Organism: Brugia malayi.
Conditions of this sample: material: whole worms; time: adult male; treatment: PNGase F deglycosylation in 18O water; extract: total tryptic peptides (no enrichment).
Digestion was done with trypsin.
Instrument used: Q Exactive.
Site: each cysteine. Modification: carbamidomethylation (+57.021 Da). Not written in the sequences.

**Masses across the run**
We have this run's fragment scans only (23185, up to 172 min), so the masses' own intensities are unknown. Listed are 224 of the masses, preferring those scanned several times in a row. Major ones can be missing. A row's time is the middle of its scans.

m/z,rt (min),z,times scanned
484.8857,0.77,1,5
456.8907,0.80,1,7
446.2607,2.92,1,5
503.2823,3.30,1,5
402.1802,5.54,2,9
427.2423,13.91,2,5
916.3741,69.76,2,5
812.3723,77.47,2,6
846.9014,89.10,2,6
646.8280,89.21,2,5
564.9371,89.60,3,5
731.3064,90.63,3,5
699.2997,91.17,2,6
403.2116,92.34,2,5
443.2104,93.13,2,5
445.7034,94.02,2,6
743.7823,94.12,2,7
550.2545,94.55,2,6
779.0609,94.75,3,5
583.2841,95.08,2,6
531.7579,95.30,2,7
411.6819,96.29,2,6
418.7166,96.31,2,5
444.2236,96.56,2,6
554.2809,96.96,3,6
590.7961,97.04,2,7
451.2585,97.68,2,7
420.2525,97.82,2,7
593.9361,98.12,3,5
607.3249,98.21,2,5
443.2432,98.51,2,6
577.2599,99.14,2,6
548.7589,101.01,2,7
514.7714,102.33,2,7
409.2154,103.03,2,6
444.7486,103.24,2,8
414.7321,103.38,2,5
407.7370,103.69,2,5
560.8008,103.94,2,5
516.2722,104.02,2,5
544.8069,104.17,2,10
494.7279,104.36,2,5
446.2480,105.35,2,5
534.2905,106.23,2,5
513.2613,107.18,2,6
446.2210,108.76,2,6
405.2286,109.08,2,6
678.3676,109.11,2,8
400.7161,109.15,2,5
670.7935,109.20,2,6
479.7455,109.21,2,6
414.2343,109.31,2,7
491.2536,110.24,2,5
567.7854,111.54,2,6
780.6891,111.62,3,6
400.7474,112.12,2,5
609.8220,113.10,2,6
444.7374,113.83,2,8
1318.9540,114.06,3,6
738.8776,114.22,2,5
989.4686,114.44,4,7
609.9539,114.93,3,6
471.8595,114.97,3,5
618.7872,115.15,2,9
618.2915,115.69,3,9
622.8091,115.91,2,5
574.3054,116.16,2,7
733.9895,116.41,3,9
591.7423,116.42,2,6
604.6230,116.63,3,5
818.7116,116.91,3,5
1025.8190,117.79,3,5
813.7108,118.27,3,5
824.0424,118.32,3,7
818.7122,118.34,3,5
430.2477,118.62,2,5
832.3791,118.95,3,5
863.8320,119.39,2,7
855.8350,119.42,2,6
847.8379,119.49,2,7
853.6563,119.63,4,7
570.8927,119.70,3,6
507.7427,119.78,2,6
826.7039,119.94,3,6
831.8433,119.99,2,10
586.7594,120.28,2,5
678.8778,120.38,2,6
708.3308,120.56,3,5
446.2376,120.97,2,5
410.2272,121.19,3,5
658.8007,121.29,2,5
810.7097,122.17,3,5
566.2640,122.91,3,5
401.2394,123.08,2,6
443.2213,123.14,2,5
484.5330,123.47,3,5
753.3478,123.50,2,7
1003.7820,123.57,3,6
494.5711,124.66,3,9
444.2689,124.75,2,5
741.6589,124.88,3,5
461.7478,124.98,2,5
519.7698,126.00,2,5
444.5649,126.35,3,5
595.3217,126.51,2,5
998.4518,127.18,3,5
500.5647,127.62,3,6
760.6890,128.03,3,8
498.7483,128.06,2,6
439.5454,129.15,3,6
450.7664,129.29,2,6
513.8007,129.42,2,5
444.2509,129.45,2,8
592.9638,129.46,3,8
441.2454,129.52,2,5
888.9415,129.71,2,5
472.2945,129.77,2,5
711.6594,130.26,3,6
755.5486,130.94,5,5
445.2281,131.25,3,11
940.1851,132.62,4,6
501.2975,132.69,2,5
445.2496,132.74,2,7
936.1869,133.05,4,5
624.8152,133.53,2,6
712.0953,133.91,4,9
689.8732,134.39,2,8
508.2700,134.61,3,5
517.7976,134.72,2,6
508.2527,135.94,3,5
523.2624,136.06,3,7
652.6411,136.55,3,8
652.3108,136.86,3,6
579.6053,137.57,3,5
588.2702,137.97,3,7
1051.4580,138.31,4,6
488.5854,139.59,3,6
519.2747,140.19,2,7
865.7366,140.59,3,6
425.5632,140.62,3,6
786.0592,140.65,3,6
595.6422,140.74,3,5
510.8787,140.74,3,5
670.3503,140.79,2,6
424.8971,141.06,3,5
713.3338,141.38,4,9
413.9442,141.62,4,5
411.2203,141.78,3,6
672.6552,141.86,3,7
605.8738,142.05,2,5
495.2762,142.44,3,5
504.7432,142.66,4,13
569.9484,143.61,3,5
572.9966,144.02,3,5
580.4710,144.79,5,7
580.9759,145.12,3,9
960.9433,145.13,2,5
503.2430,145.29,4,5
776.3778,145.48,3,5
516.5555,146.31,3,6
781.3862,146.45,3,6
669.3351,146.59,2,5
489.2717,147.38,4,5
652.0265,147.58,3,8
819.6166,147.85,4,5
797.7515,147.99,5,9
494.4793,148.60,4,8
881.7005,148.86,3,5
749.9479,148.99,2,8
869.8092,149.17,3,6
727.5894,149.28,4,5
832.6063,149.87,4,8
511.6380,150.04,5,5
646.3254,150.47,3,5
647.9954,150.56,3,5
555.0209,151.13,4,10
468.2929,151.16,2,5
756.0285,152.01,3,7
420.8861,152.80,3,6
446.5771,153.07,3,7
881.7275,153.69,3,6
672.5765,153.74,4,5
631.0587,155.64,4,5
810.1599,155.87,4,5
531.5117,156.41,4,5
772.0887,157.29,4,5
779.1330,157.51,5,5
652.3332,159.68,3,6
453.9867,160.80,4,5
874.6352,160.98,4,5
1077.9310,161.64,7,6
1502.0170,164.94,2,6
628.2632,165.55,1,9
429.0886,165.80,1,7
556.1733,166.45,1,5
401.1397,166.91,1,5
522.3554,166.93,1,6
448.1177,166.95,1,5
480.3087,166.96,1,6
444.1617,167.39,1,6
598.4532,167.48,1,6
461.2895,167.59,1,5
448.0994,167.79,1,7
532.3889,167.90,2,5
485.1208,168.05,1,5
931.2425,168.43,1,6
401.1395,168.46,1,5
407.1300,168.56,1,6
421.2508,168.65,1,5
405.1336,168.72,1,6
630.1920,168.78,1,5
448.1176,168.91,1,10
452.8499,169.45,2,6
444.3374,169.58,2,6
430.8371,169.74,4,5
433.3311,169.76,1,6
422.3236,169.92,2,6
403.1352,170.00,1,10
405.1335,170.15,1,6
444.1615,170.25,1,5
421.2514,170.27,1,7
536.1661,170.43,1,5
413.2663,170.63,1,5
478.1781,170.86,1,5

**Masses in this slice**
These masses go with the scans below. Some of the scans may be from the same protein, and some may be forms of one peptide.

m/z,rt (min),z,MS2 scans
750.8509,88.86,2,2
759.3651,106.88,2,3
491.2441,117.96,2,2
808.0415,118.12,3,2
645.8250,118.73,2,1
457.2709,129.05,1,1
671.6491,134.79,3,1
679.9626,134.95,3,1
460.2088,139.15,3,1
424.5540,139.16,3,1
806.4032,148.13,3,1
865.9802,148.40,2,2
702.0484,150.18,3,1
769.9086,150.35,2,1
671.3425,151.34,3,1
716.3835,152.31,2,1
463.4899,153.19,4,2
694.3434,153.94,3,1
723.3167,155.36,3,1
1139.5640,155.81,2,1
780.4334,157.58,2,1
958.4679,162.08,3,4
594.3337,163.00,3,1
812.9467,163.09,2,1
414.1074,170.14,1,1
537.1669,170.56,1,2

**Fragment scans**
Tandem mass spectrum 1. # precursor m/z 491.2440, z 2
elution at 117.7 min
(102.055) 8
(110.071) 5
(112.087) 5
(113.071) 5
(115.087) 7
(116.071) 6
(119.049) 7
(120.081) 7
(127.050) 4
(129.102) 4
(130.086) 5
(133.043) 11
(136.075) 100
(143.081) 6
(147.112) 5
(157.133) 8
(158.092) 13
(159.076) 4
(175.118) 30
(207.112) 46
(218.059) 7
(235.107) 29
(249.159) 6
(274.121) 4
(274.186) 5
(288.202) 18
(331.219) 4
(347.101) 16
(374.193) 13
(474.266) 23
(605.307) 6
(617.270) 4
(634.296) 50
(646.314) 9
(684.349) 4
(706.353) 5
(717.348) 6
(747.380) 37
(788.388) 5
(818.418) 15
Annotation: y1 (175.118); y2 (288.202); y4 (474.266); y5 (634.296); y6 (747.380); y6++ (374.193); y7 (818.418); b2 (235.107); y1-NH3 (158.092); y5-NH3 (617.270); a2 (207.112); internal-CG (218.059); internal-IC (274.121); internal-CGE (347.101); immonium E (102.055); immonium R-NH3 (112.087); immonium C(cam) (133.043); immonium Y (136.075)
What it could be:
1) YAICGEIR: 0.99

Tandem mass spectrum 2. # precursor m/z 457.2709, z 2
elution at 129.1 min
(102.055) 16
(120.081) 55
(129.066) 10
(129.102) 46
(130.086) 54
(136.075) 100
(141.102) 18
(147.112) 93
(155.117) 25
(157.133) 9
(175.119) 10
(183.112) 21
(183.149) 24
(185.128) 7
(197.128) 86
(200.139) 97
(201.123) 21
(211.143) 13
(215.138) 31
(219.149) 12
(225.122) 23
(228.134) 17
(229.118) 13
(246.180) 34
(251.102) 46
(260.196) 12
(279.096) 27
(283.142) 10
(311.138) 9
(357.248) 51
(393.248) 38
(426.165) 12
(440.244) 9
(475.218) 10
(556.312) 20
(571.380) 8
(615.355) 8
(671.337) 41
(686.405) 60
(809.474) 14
Annotation: y1 (147.112); y2 (260.196); y3 (357.248); y5 (571.380); y6 (686.405); b2 (228.134); y1-H2O (129.102); y1-NH3 (130.086); a2 (200.139)
What it could be:
1) NIDLTPLK: 0.99

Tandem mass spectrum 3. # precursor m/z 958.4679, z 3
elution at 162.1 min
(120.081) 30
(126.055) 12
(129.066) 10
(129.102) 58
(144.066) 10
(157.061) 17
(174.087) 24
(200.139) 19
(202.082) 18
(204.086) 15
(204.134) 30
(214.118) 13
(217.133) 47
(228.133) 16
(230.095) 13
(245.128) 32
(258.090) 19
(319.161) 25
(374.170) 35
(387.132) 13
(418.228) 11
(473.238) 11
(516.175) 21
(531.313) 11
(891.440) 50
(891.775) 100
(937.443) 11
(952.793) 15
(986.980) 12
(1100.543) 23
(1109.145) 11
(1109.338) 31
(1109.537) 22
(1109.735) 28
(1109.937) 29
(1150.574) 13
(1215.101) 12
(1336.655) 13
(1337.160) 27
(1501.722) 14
Annotation: y2 (204.134); y3 (319.161); y4 (418.228); y5 (531.313); y13 (1501.722); y16++ (937.443); y17++ (986.980); y19++ (1100.543); y23++ (1336.655); y23+++ (891.440); b2 (202.082); y1-H2O (129.102); a2 (174.087); parent-NH3+++ (952.793); internal-PFE (374.170); internal-PCE (387.132); internal-PFEV (473.238); internal-PCEE (516.175); immonium F (120.081); y23+++ iso1 (891.775); y23++ iso1 (1337.160)
What it could be:
1) NSPFEVNIVDEKPCEEVENILVDGK: 0.90

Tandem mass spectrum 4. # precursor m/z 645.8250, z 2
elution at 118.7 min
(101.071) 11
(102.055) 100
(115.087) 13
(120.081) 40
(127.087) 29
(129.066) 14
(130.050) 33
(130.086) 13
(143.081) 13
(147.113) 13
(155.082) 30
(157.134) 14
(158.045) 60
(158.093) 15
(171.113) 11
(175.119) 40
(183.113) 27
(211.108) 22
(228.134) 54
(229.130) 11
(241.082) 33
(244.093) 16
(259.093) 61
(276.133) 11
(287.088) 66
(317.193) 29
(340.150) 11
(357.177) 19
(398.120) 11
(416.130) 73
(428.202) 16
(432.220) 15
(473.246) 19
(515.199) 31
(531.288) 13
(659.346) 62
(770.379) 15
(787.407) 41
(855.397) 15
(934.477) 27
Annotation: y1 (175.119); y3 (317.193); y4 (432.220); y5 (531.288); y7 (659.346); y8 (787.407); y9 (934.477); b2 (228.134); b3 (357.177); y1-NH3 (158.093); y2-NH3 (229.130); y8-NH3 (770.379); b2-NH3 (211.108); b3-NH3 (340.150); immonium Q (101.071); immonium E (102.055); immonium F (120.081)
What it could be:
1) LNEFQGAVDAAR: 0.99

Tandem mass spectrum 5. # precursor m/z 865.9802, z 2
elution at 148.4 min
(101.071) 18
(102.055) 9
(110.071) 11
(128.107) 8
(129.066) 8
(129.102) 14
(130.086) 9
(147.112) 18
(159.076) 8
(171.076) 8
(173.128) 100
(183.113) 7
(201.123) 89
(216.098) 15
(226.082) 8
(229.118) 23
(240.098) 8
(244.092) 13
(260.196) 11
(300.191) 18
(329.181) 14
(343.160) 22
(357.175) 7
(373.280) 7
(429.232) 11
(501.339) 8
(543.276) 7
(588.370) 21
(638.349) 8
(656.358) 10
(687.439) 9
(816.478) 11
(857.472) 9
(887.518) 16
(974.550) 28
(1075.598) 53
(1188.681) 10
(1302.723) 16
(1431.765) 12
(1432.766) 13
Annotation: y1 (147.112); y2 (260.196); y3 (373.280); y4 (501.339); y5 (588.370); y6 (687.439); y7 (816.478); y8 (887.518); y9 (974.550); y10 (1075.598); y11 (1188.681); y12 (1302.723); y13 (1431.765); b2 (201.123); b3 (300.191); b4 (429.232); b5 (543.276); b6 (656.358); y1-H2O (129.102); y1-NH3 (130.086); b2-H2O (183.113); b6-H2O (638.349); a2 (173.128); parent-NH3++ (857.472); internal-SA (159.076); internal-SQ (216.098); internal-EN-H2O (226.082); internal-VE (229.118); internal-EN (244.092); internal-NLT (329.181); internal-VEN (343.160); internal-ENL (357.175); immonium Q (101.071); immonium E (102.055); y13 iso1 (1432.766)
What it could be:
1) TVVENLTSAEVSQLIK: 0.99

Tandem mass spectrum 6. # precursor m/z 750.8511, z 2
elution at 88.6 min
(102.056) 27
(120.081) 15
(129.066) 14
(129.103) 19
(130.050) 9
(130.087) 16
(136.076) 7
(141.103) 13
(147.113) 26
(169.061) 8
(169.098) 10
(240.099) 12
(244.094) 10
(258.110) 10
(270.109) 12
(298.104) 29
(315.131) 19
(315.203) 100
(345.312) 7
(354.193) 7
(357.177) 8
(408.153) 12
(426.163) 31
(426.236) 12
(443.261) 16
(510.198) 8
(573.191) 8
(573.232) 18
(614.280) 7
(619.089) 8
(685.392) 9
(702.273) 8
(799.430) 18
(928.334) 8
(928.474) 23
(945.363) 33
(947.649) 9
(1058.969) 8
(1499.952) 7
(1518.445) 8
Annotation: y1 (147.113); y3 (315.203); y4 (443.261); y6 (685.392); y7 (799.430); y8 (928.474); b2 (169.061); b3 (298.104); b4 (426.163); b5 (573.232); b6 (702.273); b8 (945.363); y1-H2O (129.103); y1-NH3 (130.087); y4-NH3 (426.236); b4-H2O (408.153); b8-NH3 (928.334); a3 (270.109); internal-PA-CO (141.103); internal-PA (169.098); internal-EQ-H2O (240.099); internal-EN (244.094); internal-EQ (258.110); internal-GEQ (315.131); internal-NEI (357.177); immonium E (102.056); immonium F (120.081)
What it could be:
1) (pyro)-QGEQFENEIQPAK: 0.99

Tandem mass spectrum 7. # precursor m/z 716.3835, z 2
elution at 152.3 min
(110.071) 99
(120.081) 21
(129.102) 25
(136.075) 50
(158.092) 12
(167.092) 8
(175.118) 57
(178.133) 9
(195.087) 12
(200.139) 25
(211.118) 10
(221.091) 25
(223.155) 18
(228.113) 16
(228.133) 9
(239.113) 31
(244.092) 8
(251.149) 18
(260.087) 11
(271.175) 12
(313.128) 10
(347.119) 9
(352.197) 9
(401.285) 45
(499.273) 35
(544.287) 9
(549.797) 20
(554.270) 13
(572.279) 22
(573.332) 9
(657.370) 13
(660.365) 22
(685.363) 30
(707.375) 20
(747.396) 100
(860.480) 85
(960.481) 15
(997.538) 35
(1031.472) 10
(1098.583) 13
Annotation: y1 (175.118); y3 (401.285); y5 (573.332); y6 (660.365); y7 (747.396); y8 (860.480); y9 (997.538); y9++ (499.273); y10 (1098.583); y10++ (549.797); b2 (221.091); b5 (572.279); b6 (685.363); b10 (1031.472); y1-NH3 (158.092); y2-NH3 (271.175); b5-H2O (554.270); a5 (544.287); a6 (657.370); parent-H2O++ (707.375); internal-TH-CO (211.118); internal-HL-CO (223.155); internal-TH (239.113); internal-HL (251.149); internal-SGD (260.087); internal-SSGD (347.119); internal-LTH (352.197); immonium H (110.071); immonium Y (136.075)
What it could be:
1) YGLTHLSSGDLLR: 0.99

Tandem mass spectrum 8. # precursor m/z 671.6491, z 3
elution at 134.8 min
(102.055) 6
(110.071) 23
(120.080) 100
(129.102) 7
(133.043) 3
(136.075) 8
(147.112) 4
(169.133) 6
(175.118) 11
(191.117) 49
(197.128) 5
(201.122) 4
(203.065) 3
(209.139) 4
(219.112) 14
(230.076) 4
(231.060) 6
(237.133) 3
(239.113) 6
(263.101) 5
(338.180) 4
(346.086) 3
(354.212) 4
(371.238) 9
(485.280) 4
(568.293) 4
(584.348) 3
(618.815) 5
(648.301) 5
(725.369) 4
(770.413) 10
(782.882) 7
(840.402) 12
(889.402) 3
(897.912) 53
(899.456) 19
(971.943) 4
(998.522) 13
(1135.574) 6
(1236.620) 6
Annotation: y1 (175.118); y3 (371.238); y4 (485.280); y5 (584.348); y7 (770.413); y8 (899.456); y9 (998.522); y10 (1135.574); y10++ (568.293); y11 (1236.620); y11++ (618.815); y13++ (725.369); y14++ (782.882); y15++ (840.402); y16++ (897.912); b2 (219.112); y3-NH3 (354.212); y16-NH3++ (889.402); a2 (191.117); internal-PV-CO (169.133); internal-PV (197.128); internal-VT (201.122); internal-DD-CO (203.065); internal-HV-CO (209.139); internal-DN (230.076); internal-DD (231.060); internal-HV (237.133); internal-TH (239.113); internal-FD (263.101); internal-VTH (338.180); internal-DDD (346.086); immonium E (102.055); immonium H (110.071); immonium F (120.080)
What it could be:
1) AFDDDNVTHVEGEVNPVR: 0.99

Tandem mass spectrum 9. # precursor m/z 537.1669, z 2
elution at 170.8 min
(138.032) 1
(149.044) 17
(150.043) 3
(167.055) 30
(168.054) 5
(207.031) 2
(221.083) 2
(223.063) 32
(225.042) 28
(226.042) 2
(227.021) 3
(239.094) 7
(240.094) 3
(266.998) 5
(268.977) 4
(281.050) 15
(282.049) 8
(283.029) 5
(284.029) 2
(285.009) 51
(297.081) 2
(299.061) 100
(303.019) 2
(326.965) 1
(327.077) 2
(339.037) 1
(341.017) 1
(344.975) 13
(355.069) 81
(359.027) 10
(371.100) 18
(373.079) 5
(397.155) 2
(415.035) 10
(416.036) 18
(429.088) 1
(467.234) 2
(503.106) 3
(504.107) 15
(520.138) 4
Annotation: none
What it could be: unassigned

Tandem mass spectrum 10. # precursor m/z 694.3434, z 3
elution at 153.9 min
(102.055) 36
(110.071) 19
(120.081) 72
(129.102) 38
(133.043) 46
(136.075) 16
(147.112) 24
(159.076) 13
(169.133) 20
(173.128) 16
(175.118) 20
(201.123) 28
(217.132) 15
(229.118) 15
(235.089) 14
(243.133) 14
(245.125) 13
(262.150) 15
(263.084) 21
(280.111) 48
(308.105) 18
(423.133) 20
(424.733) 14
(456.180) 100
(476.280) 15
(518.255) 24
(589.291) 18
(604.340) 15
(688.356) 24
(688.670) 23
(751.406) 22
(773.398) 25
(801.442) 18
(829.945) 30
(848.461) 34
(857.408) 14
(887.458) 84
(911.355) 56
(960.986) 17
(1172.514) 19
Annotation: y1 (175.118); y2 (262.150); y4 (476.280); y5 (604.340); y6 (751.406); y7 (848.461); y7++ (424.733); y13++ (773.398); y14++ (829.945); y15++ (887.458); y16++ (960.986); b2 (308.105); b3 (423.133); y2-NH3 (245.125); a1 (133.043); a2 (280.111); parent-NH3+++ (688.670); internal-DL (229.118); immonium E (102.055); immonium F (120.081)
What it could be:
1) CFDLSRPVEEPFQTLSR: 0.99
Likely also present: LSGNPVKGSPFVVIVAGEGQK, 3+, precursor 695.06. Ions: y1 (147.112); b2 (201.123); y5 (518.255); y6 (589.291); y7 (688.356); y8 (801.442)

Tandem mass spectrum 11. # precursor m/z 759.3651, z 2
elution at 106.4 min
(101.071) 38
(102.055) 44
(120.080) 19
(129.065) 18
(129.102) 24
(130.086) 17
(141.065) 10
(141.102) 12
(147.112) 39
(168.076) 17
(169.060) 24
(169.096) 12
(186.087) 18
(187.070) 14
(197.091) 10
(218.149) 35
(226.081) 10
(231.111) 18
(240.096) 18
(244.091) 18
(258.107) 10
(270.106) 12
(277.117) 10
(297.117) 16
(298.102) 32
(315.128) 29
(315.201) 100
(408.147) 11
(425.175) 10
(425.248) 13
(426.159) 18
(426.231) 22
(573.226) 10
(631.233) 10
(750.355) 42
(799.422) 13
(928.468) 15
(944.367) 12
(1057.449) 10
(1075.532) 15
Relative to scan 6, this peptide measures about 17.03 Da heavier. The peaks in common include scan 6's y1, y3, y7 and y8. Moved by the same mass: that scan's b2 to 186.087, b3 to 315.128.
Annotation: y1 (147.112); y2 (218.149); y3 (315.201); y7 (799.422); y8 (928.468); y9 (1075.532); b2 (186.087); b3 (315.128); y1-H2O (129.102); y1-NH3 (130.086); y4-H2O (425.248); y4-NH3 (426.231); b2-H2O (168.076); b2-NH3 (169.060); b3-H2O (297.117); b3-NH3 (298.102); b4-H2O (425.175); b4-NH3 (426.159); b5-NH3 (573.226); b8-H2O (944.367); b9-H2O (1057.449); a1 (101.071); parent-H2O++ (750.355); internal-PA-CO (141.102); internal-PA (169.096); internal-GE (187.070); internal-EN-H2O (226.081); internal-EQ-H2O (240.096); internal-EN (244.091); internal-EQ (258.107); internal-FE (277.117); immonium E (102.055); immonium F (120.080)
What it could be:
1) QGEQFENEIQPAK: 0.99

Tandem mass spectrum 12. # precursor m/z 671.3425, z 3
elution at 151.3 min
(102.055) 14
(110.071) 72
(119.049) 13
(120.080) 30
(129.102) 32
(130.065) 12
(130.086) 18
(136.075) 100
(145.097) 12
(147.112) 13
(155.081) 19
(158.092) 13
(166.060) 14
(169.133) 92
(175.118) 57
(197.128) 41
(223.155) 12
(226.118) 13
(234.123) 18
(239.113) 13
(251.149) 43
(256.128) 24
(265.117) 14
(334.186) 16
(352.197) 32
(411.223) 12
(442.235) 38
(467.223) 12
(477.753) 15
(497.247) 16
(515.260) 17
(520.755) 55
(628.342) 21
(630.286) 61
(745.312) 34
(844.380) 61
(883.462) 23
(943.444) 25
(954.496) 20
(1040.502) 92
Annotation: y1 (175.118); y3 (467.223); y4 (630.286); y5 (745.312); y6 (844.380); y7 (943.444); y8 (1040.502); y8++ (520.755); b2 (251.149); b3 (352.197); b4 (515.260); b5 (628.342); y1-NH3 (158.092); b3-H2O (334.186); b4-H2O (497.247); b8-H2O (883.462); b8-H2O++ (442.235); b9-H2O (954.496); b9-H2O++ (477.753); a2 (223.155); internal-PV-CO (169.133); internal-PV (197.128); internal-HT (239.113); internal-TY (265.117); internal-PVVD (411.223); immonium E (102.055); immonium H (110.071); immonium Y (136.075)
What it could be:
1) LHTYITATAPVVDYYER: 0.99

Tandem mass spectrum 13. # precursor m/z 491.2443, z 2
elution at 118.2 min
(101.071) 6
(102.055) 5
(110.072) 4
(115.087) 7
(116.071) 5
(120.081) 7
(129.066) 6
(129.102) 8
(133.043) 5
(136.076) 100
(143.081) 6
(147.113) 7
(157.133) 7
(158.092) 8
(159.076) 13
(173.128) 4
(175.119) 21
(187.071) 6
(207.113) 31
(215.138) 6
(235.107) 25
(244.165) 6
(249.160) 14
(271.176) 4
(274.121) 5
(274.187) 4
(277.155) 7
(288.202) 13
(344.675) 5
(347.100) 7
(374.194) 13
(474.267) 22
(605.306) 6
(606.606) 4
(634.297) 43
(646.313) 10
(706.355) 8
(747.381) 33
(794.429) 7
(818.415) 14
Same precursor as scan 1. Recurring here: that scan's b2, y1, y2, y4, y5, y6, y6++ and y7.
Annotation: y1 (175.119); y2 (288.202); y4 (474.267); y5 (634.297); y6 (747.381); y6++ (374.194); y7 (818.415); b2 (235.107); y1-NH3 (158.092); y2-NH3 (271.176); a2 (207.113); internal-GE-CO (159.076); internal-GE (187.071); internal-IC (274.121); internal-CGE (347.100); immonium E (102.055); immonium C(cam) (133.043); immonium Y (136.076)
What it could be:
1) YAICGEIR: 0.99

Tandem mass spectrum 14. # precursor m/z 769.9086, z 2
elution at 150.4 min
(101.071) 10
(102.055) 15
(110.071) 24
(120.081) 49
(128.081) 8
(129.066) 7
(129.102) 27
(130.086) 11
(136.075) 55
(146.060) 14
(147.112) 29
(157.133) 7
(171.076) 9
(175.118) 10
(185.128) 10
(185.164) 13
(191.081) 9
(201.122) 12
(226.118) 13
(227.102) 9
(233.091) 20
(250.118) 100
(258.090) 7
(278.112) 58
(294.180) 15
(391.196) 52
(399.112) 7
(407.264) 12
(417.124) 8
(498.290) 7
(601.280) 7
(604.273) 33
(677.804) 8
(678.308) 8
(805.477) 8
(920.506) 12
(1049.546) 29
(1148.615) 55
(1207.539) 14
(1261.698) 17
Annotation: y1 (147.112); y2 (294.180); y3 (407.264); y7 (805.477); y8 (920.506); y9 (1049.546); y10 (1148.615); y11 (1261.698); b2 (278.112); b3 (391.196); y1-H2O (129.102); y1-NH3 (130.086); a2 (250.118); internal-EDGD (417.124); immonium E (102.055); immonium F (120.081); immonium Y (136.075)
What it could be:
1) NYIVEDGDIILFK: 0.99

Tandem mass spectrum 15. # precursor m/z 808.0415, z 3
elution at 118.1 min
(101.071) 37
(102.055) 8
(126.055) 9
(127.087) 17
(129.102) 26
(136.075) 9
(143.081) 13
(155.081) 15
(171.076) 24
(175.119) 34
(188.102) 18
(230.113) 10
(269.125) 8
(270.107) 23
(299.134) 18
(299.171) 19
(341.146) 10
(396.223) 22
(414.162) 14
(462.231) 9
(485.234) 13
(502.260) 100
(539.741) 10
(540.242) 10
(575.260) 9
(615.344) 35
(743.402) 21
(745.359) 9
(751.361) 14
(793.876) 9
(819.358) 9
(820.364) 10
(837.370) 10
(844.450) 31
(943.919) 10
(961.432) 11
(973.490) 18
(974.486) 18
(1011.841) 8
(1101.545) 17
Annotation: none
What it could be: unknown

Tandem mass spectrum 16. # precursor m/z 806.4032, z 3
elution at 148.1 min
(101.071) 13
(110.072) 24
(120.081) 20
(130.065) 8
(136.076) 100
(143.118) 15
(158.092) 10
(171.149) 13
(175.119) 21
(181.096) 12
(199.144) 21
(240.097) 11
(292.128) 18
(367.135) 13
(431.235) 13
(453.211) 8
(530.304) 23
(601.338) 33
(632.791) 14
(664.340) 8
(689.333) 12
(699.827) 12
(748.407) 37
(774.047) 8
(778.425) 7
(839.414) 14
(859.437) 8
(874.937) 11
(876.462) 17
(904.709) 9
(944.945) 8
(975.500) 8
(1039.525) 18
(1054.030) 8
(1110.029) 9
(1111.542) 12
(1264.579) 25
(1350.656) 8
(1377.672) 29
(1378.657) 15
Annotation: y1 (175.119); y3 (431.235); y4 (530.304); y5 (601.338); y6 (748.407); y7 (876.462); y8 (1039.525); b2 (199.144); b6 (664.340); b12 (1264.579); b12++ (632.791); b13 (1377.672); b13++ (689.333); y1-NH3 (158.092); y7-NH3 (859.437); a2 (171.149); internal-YQ (292.128); internal-NDH (367.135); immonium Q (101.071); immonium H (110.072); immonium F (120.081); immonium Y (136.076)
What it could be:
1) VVVNDHLADEDGIYQFAVQQR isolated at M+1: 0.99

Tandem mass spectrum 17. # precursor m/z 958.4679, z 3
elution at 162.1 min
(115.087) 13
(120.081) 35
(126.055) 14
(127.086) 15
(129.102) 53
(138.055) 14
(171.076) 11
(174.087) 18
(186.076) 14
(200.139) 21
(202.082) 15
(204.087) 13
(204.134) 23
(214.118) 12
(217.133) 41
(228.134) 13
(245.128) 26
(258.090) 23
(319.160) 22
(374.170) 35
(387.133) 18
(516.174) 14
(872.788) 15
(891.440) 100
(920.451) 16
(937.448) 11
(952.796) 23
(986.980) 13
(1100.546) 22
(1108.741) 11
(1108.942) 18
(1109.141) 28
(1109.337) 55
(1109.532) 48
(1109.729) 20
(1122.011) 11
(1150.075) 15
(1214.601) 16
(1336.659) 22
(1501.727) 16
Same precursor as scan 3 and at about the same time. The peaks in common include scan 3's y2, y3, y13, y16++, y17++, y19++, y23++ and y23+++.
Annotation: y2 (204.134); y3 (319.160); y13 (1501.727); y16++ (937.448); y17++ (986.980); y19++ (1100.546); y20++ (1150.075); y21++ (1214.601); y23++ (1336.659); y23+++ (891.440); y24+++ (920.451); b2 (202.082); y1-H2O (129.102); a2 (174.087); parent-NH3+++ (952.796); internal-PFE (374.170); internal-PCE (387.133); internal-PCEE (516.174); immonium F (120.081)
What it could be:
1) NSPFEVNIVDEKPCEEVENILVDGK: 0.90

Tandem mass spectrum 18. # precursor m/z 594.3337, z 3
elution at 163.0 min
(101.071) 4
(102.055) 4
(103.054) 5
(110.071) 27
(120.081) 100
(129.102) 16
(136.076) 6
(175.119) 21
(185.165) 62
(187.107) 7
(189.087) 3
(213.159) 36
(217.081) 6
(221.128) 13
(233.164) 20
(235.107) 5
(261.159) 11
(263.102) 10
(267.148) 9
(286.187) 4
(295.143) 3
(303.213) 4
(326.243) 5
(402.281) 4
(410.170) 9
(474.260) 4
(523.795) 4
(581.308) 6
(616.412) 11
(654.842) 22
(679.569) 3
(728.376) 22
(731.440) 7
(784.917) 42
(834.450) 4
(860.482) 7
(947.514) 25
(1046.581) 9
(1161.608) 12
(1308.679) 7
Annotation: y1 (175.119); y2 (303.213); y3 (402.281); y5 (616.412); y6 (731.440); y7 (860.482); y8 (947.514); y8++ (474.260); y9 (1046.581); y9++ (523.795); y10 (1161.608); y10++ (581.308); y11 (1308.679); y11++ (654.842); y12++ (728.376); y13++ (784.917); y14++ (834.450); b2 (213.159); b3 (326.243); y2-NH3 (286.187); a2 (185.165); internal-VS (187.107); internal-SE-CO (189.087); internal-SE (217.081); internal-LF-CO (233.164); internal-FD-CO (235.107); internal-LF (261.159); internal-FD (263.102); internal-FF-CO (267.148); internal-FF (295.143); internal-FFD (410.170); immonium E (102.055); immonium F (120.081)
What it could be:
1) LVLFFDVSEDTLVKR: 0.99

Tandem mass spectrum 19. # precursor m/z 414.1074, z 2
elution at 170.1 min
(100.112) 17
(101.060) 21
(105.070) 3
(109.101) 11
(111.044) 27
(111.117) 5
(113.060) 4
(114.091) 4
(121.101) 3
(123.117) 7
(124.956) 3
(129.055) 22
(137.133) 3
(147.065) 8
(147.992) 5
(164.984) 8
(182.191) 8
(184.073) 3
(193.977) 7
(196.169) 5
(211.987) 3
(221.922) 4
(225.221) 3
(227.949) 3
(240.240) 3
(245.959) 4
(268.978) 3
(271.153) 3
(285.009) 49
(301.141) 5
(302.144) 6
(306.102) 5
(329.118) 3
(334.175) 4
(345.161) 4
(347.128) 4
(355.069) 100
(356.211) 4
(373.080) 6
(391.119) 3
Annotation: none
What it could be: not identified

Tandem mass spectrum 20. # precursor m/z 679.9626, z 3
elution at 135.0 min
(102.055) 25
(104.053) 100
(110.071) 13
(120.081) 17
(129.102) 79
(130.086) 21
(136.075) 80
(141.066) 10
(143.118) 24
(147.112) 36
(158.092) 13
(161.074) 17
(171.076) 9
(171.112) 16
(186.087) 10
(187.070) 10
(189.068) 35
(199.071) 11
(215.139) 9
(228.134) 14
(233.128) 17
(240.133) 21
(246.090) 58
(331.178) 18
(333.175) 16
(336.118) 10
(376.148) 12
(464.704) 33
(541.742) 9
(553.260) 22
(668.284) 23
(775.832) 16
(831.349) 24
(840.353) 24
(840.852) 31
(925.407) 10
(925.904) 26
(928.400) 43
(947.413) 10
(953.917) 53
Annotation: y1 (147.112); y3 (333.175); y5 (553.260); y6 (668.284); y7 (831.349); y8 (928.400); y8++ (464.704); y13++ (775.832); y14++ (840.353); y16++ (925.407); y17++ (953.917); b2 (189.068); b3 (246.090); b9 (947.413); y1-H2O (129.102); y1-NH3 (130.086); a2 (161.074); internal-GL-CO (143.118); internal-GL (171.112); internal-GE (187.070); internal-GGL (228.134); internal-YDG (336.118); internal-DYP (376.148); immonium E (102.055); immonium M (104.053); immonium Y (136.075); y14++ iso1 (840.852)
What it could be:
1) MGGLESEKDYPYDGYGEK: 0.99

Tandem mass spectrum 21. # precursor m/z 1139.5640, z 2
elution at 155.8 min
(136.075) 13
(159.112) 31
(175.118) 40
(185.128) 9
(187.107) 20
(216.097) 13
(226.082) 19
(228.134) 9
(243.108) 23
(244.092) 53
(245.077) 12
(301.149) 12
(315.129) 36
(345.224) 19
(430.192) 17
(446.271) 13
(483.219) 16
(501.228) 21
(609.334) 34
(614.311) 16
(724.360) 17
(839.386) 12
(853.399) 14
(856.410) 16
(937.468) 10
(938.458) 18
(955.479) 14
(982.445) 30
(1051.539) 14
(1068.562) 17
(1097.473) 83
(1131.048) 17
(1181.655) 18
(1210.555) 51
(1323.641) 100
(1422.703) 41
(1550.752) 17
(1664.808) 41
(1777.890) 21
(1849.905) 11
Annotation: y1 (175.118); y3 (345.224); y4 (446.271); y5 (609.334); y6 (724.360); y7 (853.399); y8 (982.445); y9 (1097.473); y10 (1210.555); y11 (1323.641); y12 (1422.703); y13 (1550.752); y14 (1664.808); y15 (1777.890); b2 (187.107); b3 (301.149); b4 (430.192); b5 (501.228); b6 (614.311); b8 (856.410); b9 (955.479); b10 (1068.562); b11 (1181.655); b5-H2O (483.219); b8-NH3 (839.386); b9-H2O (937.468); b9-NH3 (938.458); b10-NH3 (1051.539); a2 (159.112); parent-NH3++ (1131.048); internal-AL (185.128); internal-NE-CO (216.097); internal-NE-H2O (226.082); internal-LN (228.134); internal-NQ (243.108); internal-NE (244.092); internal-DE (245.077); internal-NEA (315.129); immonium Y (136.075)
What it could be:
1) SVNEALNQVLIDEEDYTGLR: 0.99

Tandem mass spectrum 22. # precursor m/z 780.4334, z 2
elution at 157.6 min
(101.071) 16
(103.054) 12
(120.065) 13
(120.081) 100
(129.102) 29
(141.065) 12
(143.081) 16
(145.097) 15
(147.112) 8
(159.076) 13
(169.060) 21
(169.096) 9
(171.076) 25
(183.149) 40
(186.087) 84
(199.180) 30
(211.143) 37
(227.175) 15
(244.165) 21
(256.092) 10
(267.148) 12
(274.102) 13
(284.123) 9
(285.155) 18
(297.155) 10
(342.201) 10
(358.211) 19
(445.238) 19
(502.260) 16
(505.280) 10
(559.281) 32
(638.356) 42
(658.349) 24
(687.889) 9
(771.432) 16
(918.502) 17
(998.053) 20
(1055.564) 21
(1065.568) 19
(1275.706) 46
Annotation: y1 (147.112); y5 (445.238); y6 (502.260); y7 (559.281); y8 (658.349); y9 (771.432); y10 (918.502); y11 (1065.568); y13 (1275.706); y13++ (638.356); y14++ (687.889); b2 (186.087); b3 (285.155); y1-H2O (129.102); b2-NH3 (169.060); internal-PI-CO (183.149); internal-PI (211.143); internal-PIF (358.211); internal-PIFF (505.280); immonium F (120.081)
What it could be:
1) ANVPIFFIVGGPGSGK: 0.99

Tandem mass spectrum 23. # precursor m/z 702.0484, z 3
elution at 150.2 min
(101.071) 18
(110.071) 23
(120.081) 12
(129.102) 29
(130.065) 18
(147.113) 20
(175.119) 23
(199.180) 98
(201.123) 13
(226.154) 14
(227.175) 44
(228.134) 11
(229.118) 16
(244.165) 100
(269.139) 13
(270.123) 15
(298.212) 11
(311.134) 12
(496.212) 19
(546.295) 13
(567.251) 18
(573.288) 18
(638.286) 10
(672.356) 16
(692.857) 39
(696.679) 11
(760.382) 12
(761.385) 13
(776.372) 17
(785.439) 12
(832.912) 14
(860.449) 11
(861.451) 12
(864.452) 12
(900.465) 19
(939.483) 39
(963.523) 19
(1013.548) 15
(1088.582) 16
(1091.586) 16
Annotation: y1 (147.113); y2 (244.165); y5 (573.288); y6 (672.356); y7 (785.439); y8 (900.465); y9 (1013.548); y18++ (939.483); b2 (227.175); b3 (298.212); b9 (864.452); b10 (963.523); b11 (1091.586); b11++ (546.295); y1-H2O (129.102); y2-H2O (226.154); a2 (199.180); internal-ID-CO (201.123); internal-VQ (228.134); internal-ID (229.118); immonium Q (101.071); immonium H (110.071)
What it could be:
1) IIAATDHAAVQIDLVDVDPK: 0.99

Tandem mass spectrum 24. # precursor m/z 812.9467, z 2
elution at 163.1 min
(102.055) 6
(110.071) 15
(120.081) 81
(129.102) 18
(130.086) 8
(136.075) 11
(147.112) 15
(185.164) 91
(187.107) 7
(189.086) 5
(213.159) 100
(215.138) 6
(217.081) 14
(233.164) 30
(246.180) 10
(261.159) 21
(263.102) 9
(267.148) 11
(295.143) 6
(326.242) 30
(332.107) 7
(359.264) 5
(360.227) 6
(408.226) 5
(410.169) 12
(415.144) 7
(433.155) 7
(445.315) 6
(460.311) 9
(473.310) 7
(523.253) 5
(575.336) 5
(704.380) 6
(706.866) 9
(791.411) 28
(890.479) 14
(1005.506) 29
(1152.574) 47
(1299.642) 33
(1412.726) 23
Against scan 18, the neutral mass is about 156.10 Da lighter. Recurring here: scan 18's b2 and b3. Shifted by that mass: that scan's y2 to 147.112 (y1 here), y3 to 246.180 (y2 here), y5 to 460.311 (y4 here), y6 to 575.336 (y5 here), y7 to 704.380 (y6 here).
Annotation: y1 (147.112); y2 (246.180); y3 (359.264); y4 (460.311); y5 (575.336); y6 (704.380); y7 (791.411); y8 (890.479); y9 (1005.506); y10 (1152.574); y11 (1299.642); y12 (1412.726); y12++ (706.866); b2 (213.159); b3 (326.242); b4 (473.310); y1-H2O (129.102); y1-NH3 (130.086); a2 (185.164); a4 (445.315); internal-VS (187.107); internal-SE-CO (189.086); internal-TL (215.138); internal-SE (217.081); internal-LF-CO (233.164); internal-LF (261.159); internal-FD (263.102); internal-FF-CO (267.148); internal-FF (295.143); internal-SED (332.107); internal-VLF (360.227); internal-LFF (408.226); internal-FFD (410.169); internal-SEDT (433.155); internal-LFFD (523.253); immonium E (102.055); immonium F (120.081)
What it could be:
1) LVLFFDVSEDTLVK: 0.99

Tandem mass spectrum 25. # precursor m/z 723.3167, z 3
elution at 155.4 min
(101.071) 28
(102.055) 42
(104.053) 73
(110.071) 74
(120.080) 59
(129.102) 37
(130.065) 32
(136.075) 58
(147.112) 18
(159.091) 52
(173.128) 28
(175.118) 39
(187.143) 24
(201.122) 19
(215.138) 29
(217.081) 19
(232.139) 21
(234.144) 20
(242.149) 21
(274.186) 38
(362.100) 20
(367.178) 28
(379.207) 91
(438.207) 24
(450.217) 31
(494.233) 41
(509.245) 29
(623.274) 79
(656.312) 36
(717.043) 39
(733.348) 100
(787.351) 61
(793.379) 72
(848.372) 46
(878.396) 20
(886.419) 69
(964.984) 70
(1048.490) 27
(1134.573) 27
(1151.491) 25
Annotation: none
What it could be: unknown

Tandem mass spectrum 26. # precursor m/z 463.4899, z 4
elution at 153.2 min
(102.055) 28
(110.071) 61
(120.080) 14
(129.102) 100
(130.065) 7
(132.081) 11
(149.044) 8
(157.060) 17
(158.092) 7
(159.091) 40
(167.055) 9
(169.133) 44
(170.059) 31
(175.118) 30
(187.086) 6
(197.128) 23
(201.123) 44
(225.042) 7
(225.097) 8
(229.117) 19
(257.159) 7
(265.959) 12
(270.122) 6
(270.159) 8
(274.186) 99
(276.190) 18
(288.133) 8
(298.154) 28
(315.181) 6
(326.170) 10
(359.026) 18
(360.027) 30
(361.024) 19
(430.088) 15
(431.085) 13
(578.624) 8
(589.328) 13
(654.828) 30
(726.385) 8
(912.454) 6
Annotation: y1 (175.118); y2 (274.186); y5 (589.328); y6 (726.385); y8 (912.454); y12++ (654.828); b2 (229.117); y1-NH3 (158.092); y2-NH3 (257.159); a2 (201.123); internal-PV-CO (169.133); internal-PV (197.128); internal-HS (225.097); internal-WK (315.181); internal-PVE (326.170); immonium E (102.055); immonium H (110.071); immonium W (159.091)
What it could be:
1) VEWKPVEAGEHSIDVR: 0.90

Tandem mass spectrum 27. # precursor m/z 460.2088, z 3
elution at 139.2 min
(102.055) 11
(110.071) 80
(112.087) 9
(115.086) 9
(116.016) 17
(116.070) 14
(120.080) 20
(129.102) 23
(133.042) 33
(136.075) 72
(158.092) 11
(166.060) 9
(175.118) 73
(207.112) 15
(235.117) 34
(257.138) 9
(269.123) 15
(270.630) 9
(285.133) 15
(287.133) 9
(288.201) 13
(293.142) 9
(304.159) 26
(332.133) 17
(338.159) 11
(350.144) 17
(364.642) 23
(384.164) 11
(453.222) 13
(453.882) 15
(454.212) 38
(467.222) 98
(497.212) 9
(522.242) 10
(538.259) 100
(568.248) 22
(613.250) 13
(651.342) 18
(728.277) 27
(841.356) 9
Annotation: y1 (175.118); y2 (304.159); y3 (467.222); y4 (538.259); y5 (651.342); b3 (350.144); b4 (497.212); b5 (568.248); b6 (728.277); b6++ (364.642); b7 (841.356); y1-NH3 (158.092); y2-NH3 (287.133); b3-H2O (332.133); internal-PH (235.117); internal-HF-CO (257.138); internal-HF (285.133); internal-PHFA (453.222); internal-PHFAC (613.250); immonium E (102.055); immonium H (110.071); immonium R-NH3 (112.087); immonium F (120.080); immonium C(cam) (133.042); immonium Y (136.075)
What it could be:
1) DPHFACLAYER: 0.90

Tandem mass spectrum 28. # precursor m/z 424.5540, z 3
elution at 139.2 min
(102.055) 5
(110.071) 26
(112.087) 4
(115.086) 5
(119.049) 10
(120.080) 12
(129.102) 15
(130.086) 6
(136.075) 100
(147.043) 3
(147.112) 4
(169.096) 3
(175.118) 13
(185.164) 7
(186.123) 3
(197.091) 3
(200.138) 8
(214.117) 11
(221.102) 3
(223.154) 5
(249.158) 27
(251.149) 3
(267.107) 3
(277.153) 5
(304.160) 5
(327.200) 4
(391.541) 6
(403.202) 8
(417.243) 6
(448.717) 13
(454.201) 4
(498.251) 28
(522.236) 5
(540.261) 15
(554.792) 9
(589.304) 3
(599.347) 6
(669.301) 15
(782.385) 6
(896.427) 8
Annotation: y1 (175.118); y3 (403.202); y4 (540.261); y5 (669.301); y6 (782.385); y7 (896.427); y7++ (448.717); y8++ (498.251); y9++ (554.792); b2 (277.153); a2 (249.158); internal-VN-CO (186.123); internal-VN (214.117); internal-EH (267.107); internal-LVN (327.200); immonium E (102.055); immonium H (110.071); immonium R-NH3 (112.087); immonium Y (136.075)
What it could be:
1) YLVNIEHNNR: 0.99

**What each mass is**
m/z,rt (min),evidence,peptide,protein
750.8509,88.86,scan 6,(pyro)-QGEQFENEIQPAK,Adenylate kinase isoenzyme 1 (A0A0H5S4P3)
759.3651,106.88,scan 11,QGEQFENEIQPAK,Adenylate kinase isoenzyme 1 (A0A0H5S4P3)
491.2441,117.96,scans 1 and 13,YAICGEIR,Bma-rps-21
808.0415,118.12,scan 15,unassigned,-
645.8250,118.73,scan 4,LNEFQGAVDAAR,bma-chc-1
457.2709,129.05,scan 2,NIDLTPLK,Adenylate kinase isoenzyme 1 (A0A0H5S4P3)
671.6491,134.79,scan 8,AFDDDNVTHVEGEVNPVR,Bma-tag-210
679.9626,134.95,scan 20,MGGLESEKDYPYDGYGEK,Uncharacterized protein (A0A4E9G181)
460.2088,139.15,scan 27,DPHFACLAYER,bma-chc-1
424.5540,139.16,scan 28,YLVNIEHNNR,bma-fln-2
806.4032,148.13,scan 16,VVVNDHLADEDGIYQFAVQQR isolated at M+1,bma-fln-2
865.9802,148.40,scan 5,TVVENLTSAEVSQLIK,bma-pas-3
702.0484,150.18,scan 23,IIAATDHAAVQIDLVDVDPK,Bma-rps-21
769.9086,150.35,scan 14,NYIVEDGDIILFK,Bma-tag-210
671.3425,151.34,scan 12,LHTYITATAPVVDYYER,Adenylate kinase isoenzyme 1 (A0A0H5S4P3)
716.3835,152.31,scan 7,YGLTHLSSGDLLR,Adenylate kinase isoenzyme 1 (A0A0H5S4P3)
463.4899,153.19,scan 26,VEWKPVEAGEHSIDVR,bma-fln-2
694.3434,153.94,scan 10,CFDLSRPVEEPFQTLSR,bma-fln-2
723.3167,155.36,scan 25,unassigned,-
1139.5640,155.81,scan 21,SVNEALNQVLIDEEDYTGLR,bma-chc-1
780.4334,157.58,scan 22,ANVPIFFIVGGPGSGK,Adenylate kinase isoenzyme 1 (A0A0H5S4P3)
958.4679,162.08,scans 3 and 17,NSPFEVNIVDEKPCEEVENILVDGK,bma-fln-2
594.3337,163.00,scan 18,LVLFFDVSEDTLVKR,Adenylate kinase isoenzyme 1 (A0A0H5S4P3)
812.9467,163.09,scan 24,LVLFFDVSEDTLVK,Adenylate kinase isoenzyme 1 (A0A0H5S4P3)
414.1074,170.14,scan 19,unassigned,-
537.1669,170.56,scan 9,unassigned,-

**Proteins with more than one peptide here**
- Scans 1, 13 and 23: 2 peptides of 40S ribosomal protein S21 (Bma-rps-21, A0A1I9G276). These scans cover residues 23-42 and 54-61 of its 84 residues.
- Scans 2, 6, 7, 11, 12, 18, 22 and 24: 7 peptides of Adenylate kinase isoenzyme 1 (Bm14014, A0A0H5S4P3). These scans cover residues 8-15, 17-32, 43-55, 113-140 and 162-178 of its 207 residues.
- Scans 3, 10, 16, 17, 26 and 28: 5 peptides of BMA-FLN-2, isoform a (bma-fln-2, A0A0H5S7S3). These scans cover residues 249-264, 1057-1073, 1404-1428, 2463-2472 and 2489-2509 of its 3006 residues.
- Scans 4, 21 and 27: 3 peptides of Clathrin heavy chain (bma-chc-1, A0A0H5SLM6). These scans cover residues 915-925, 1236-1247 and 1464-1483 of its 1694 residues.
- Scans 8 and 14: 2 peptides of Obg-like ATPase 1 (Bma-tag-210, A0A0I9N856). These scans cover residues 126-143 and 373-385 of its 397 residues.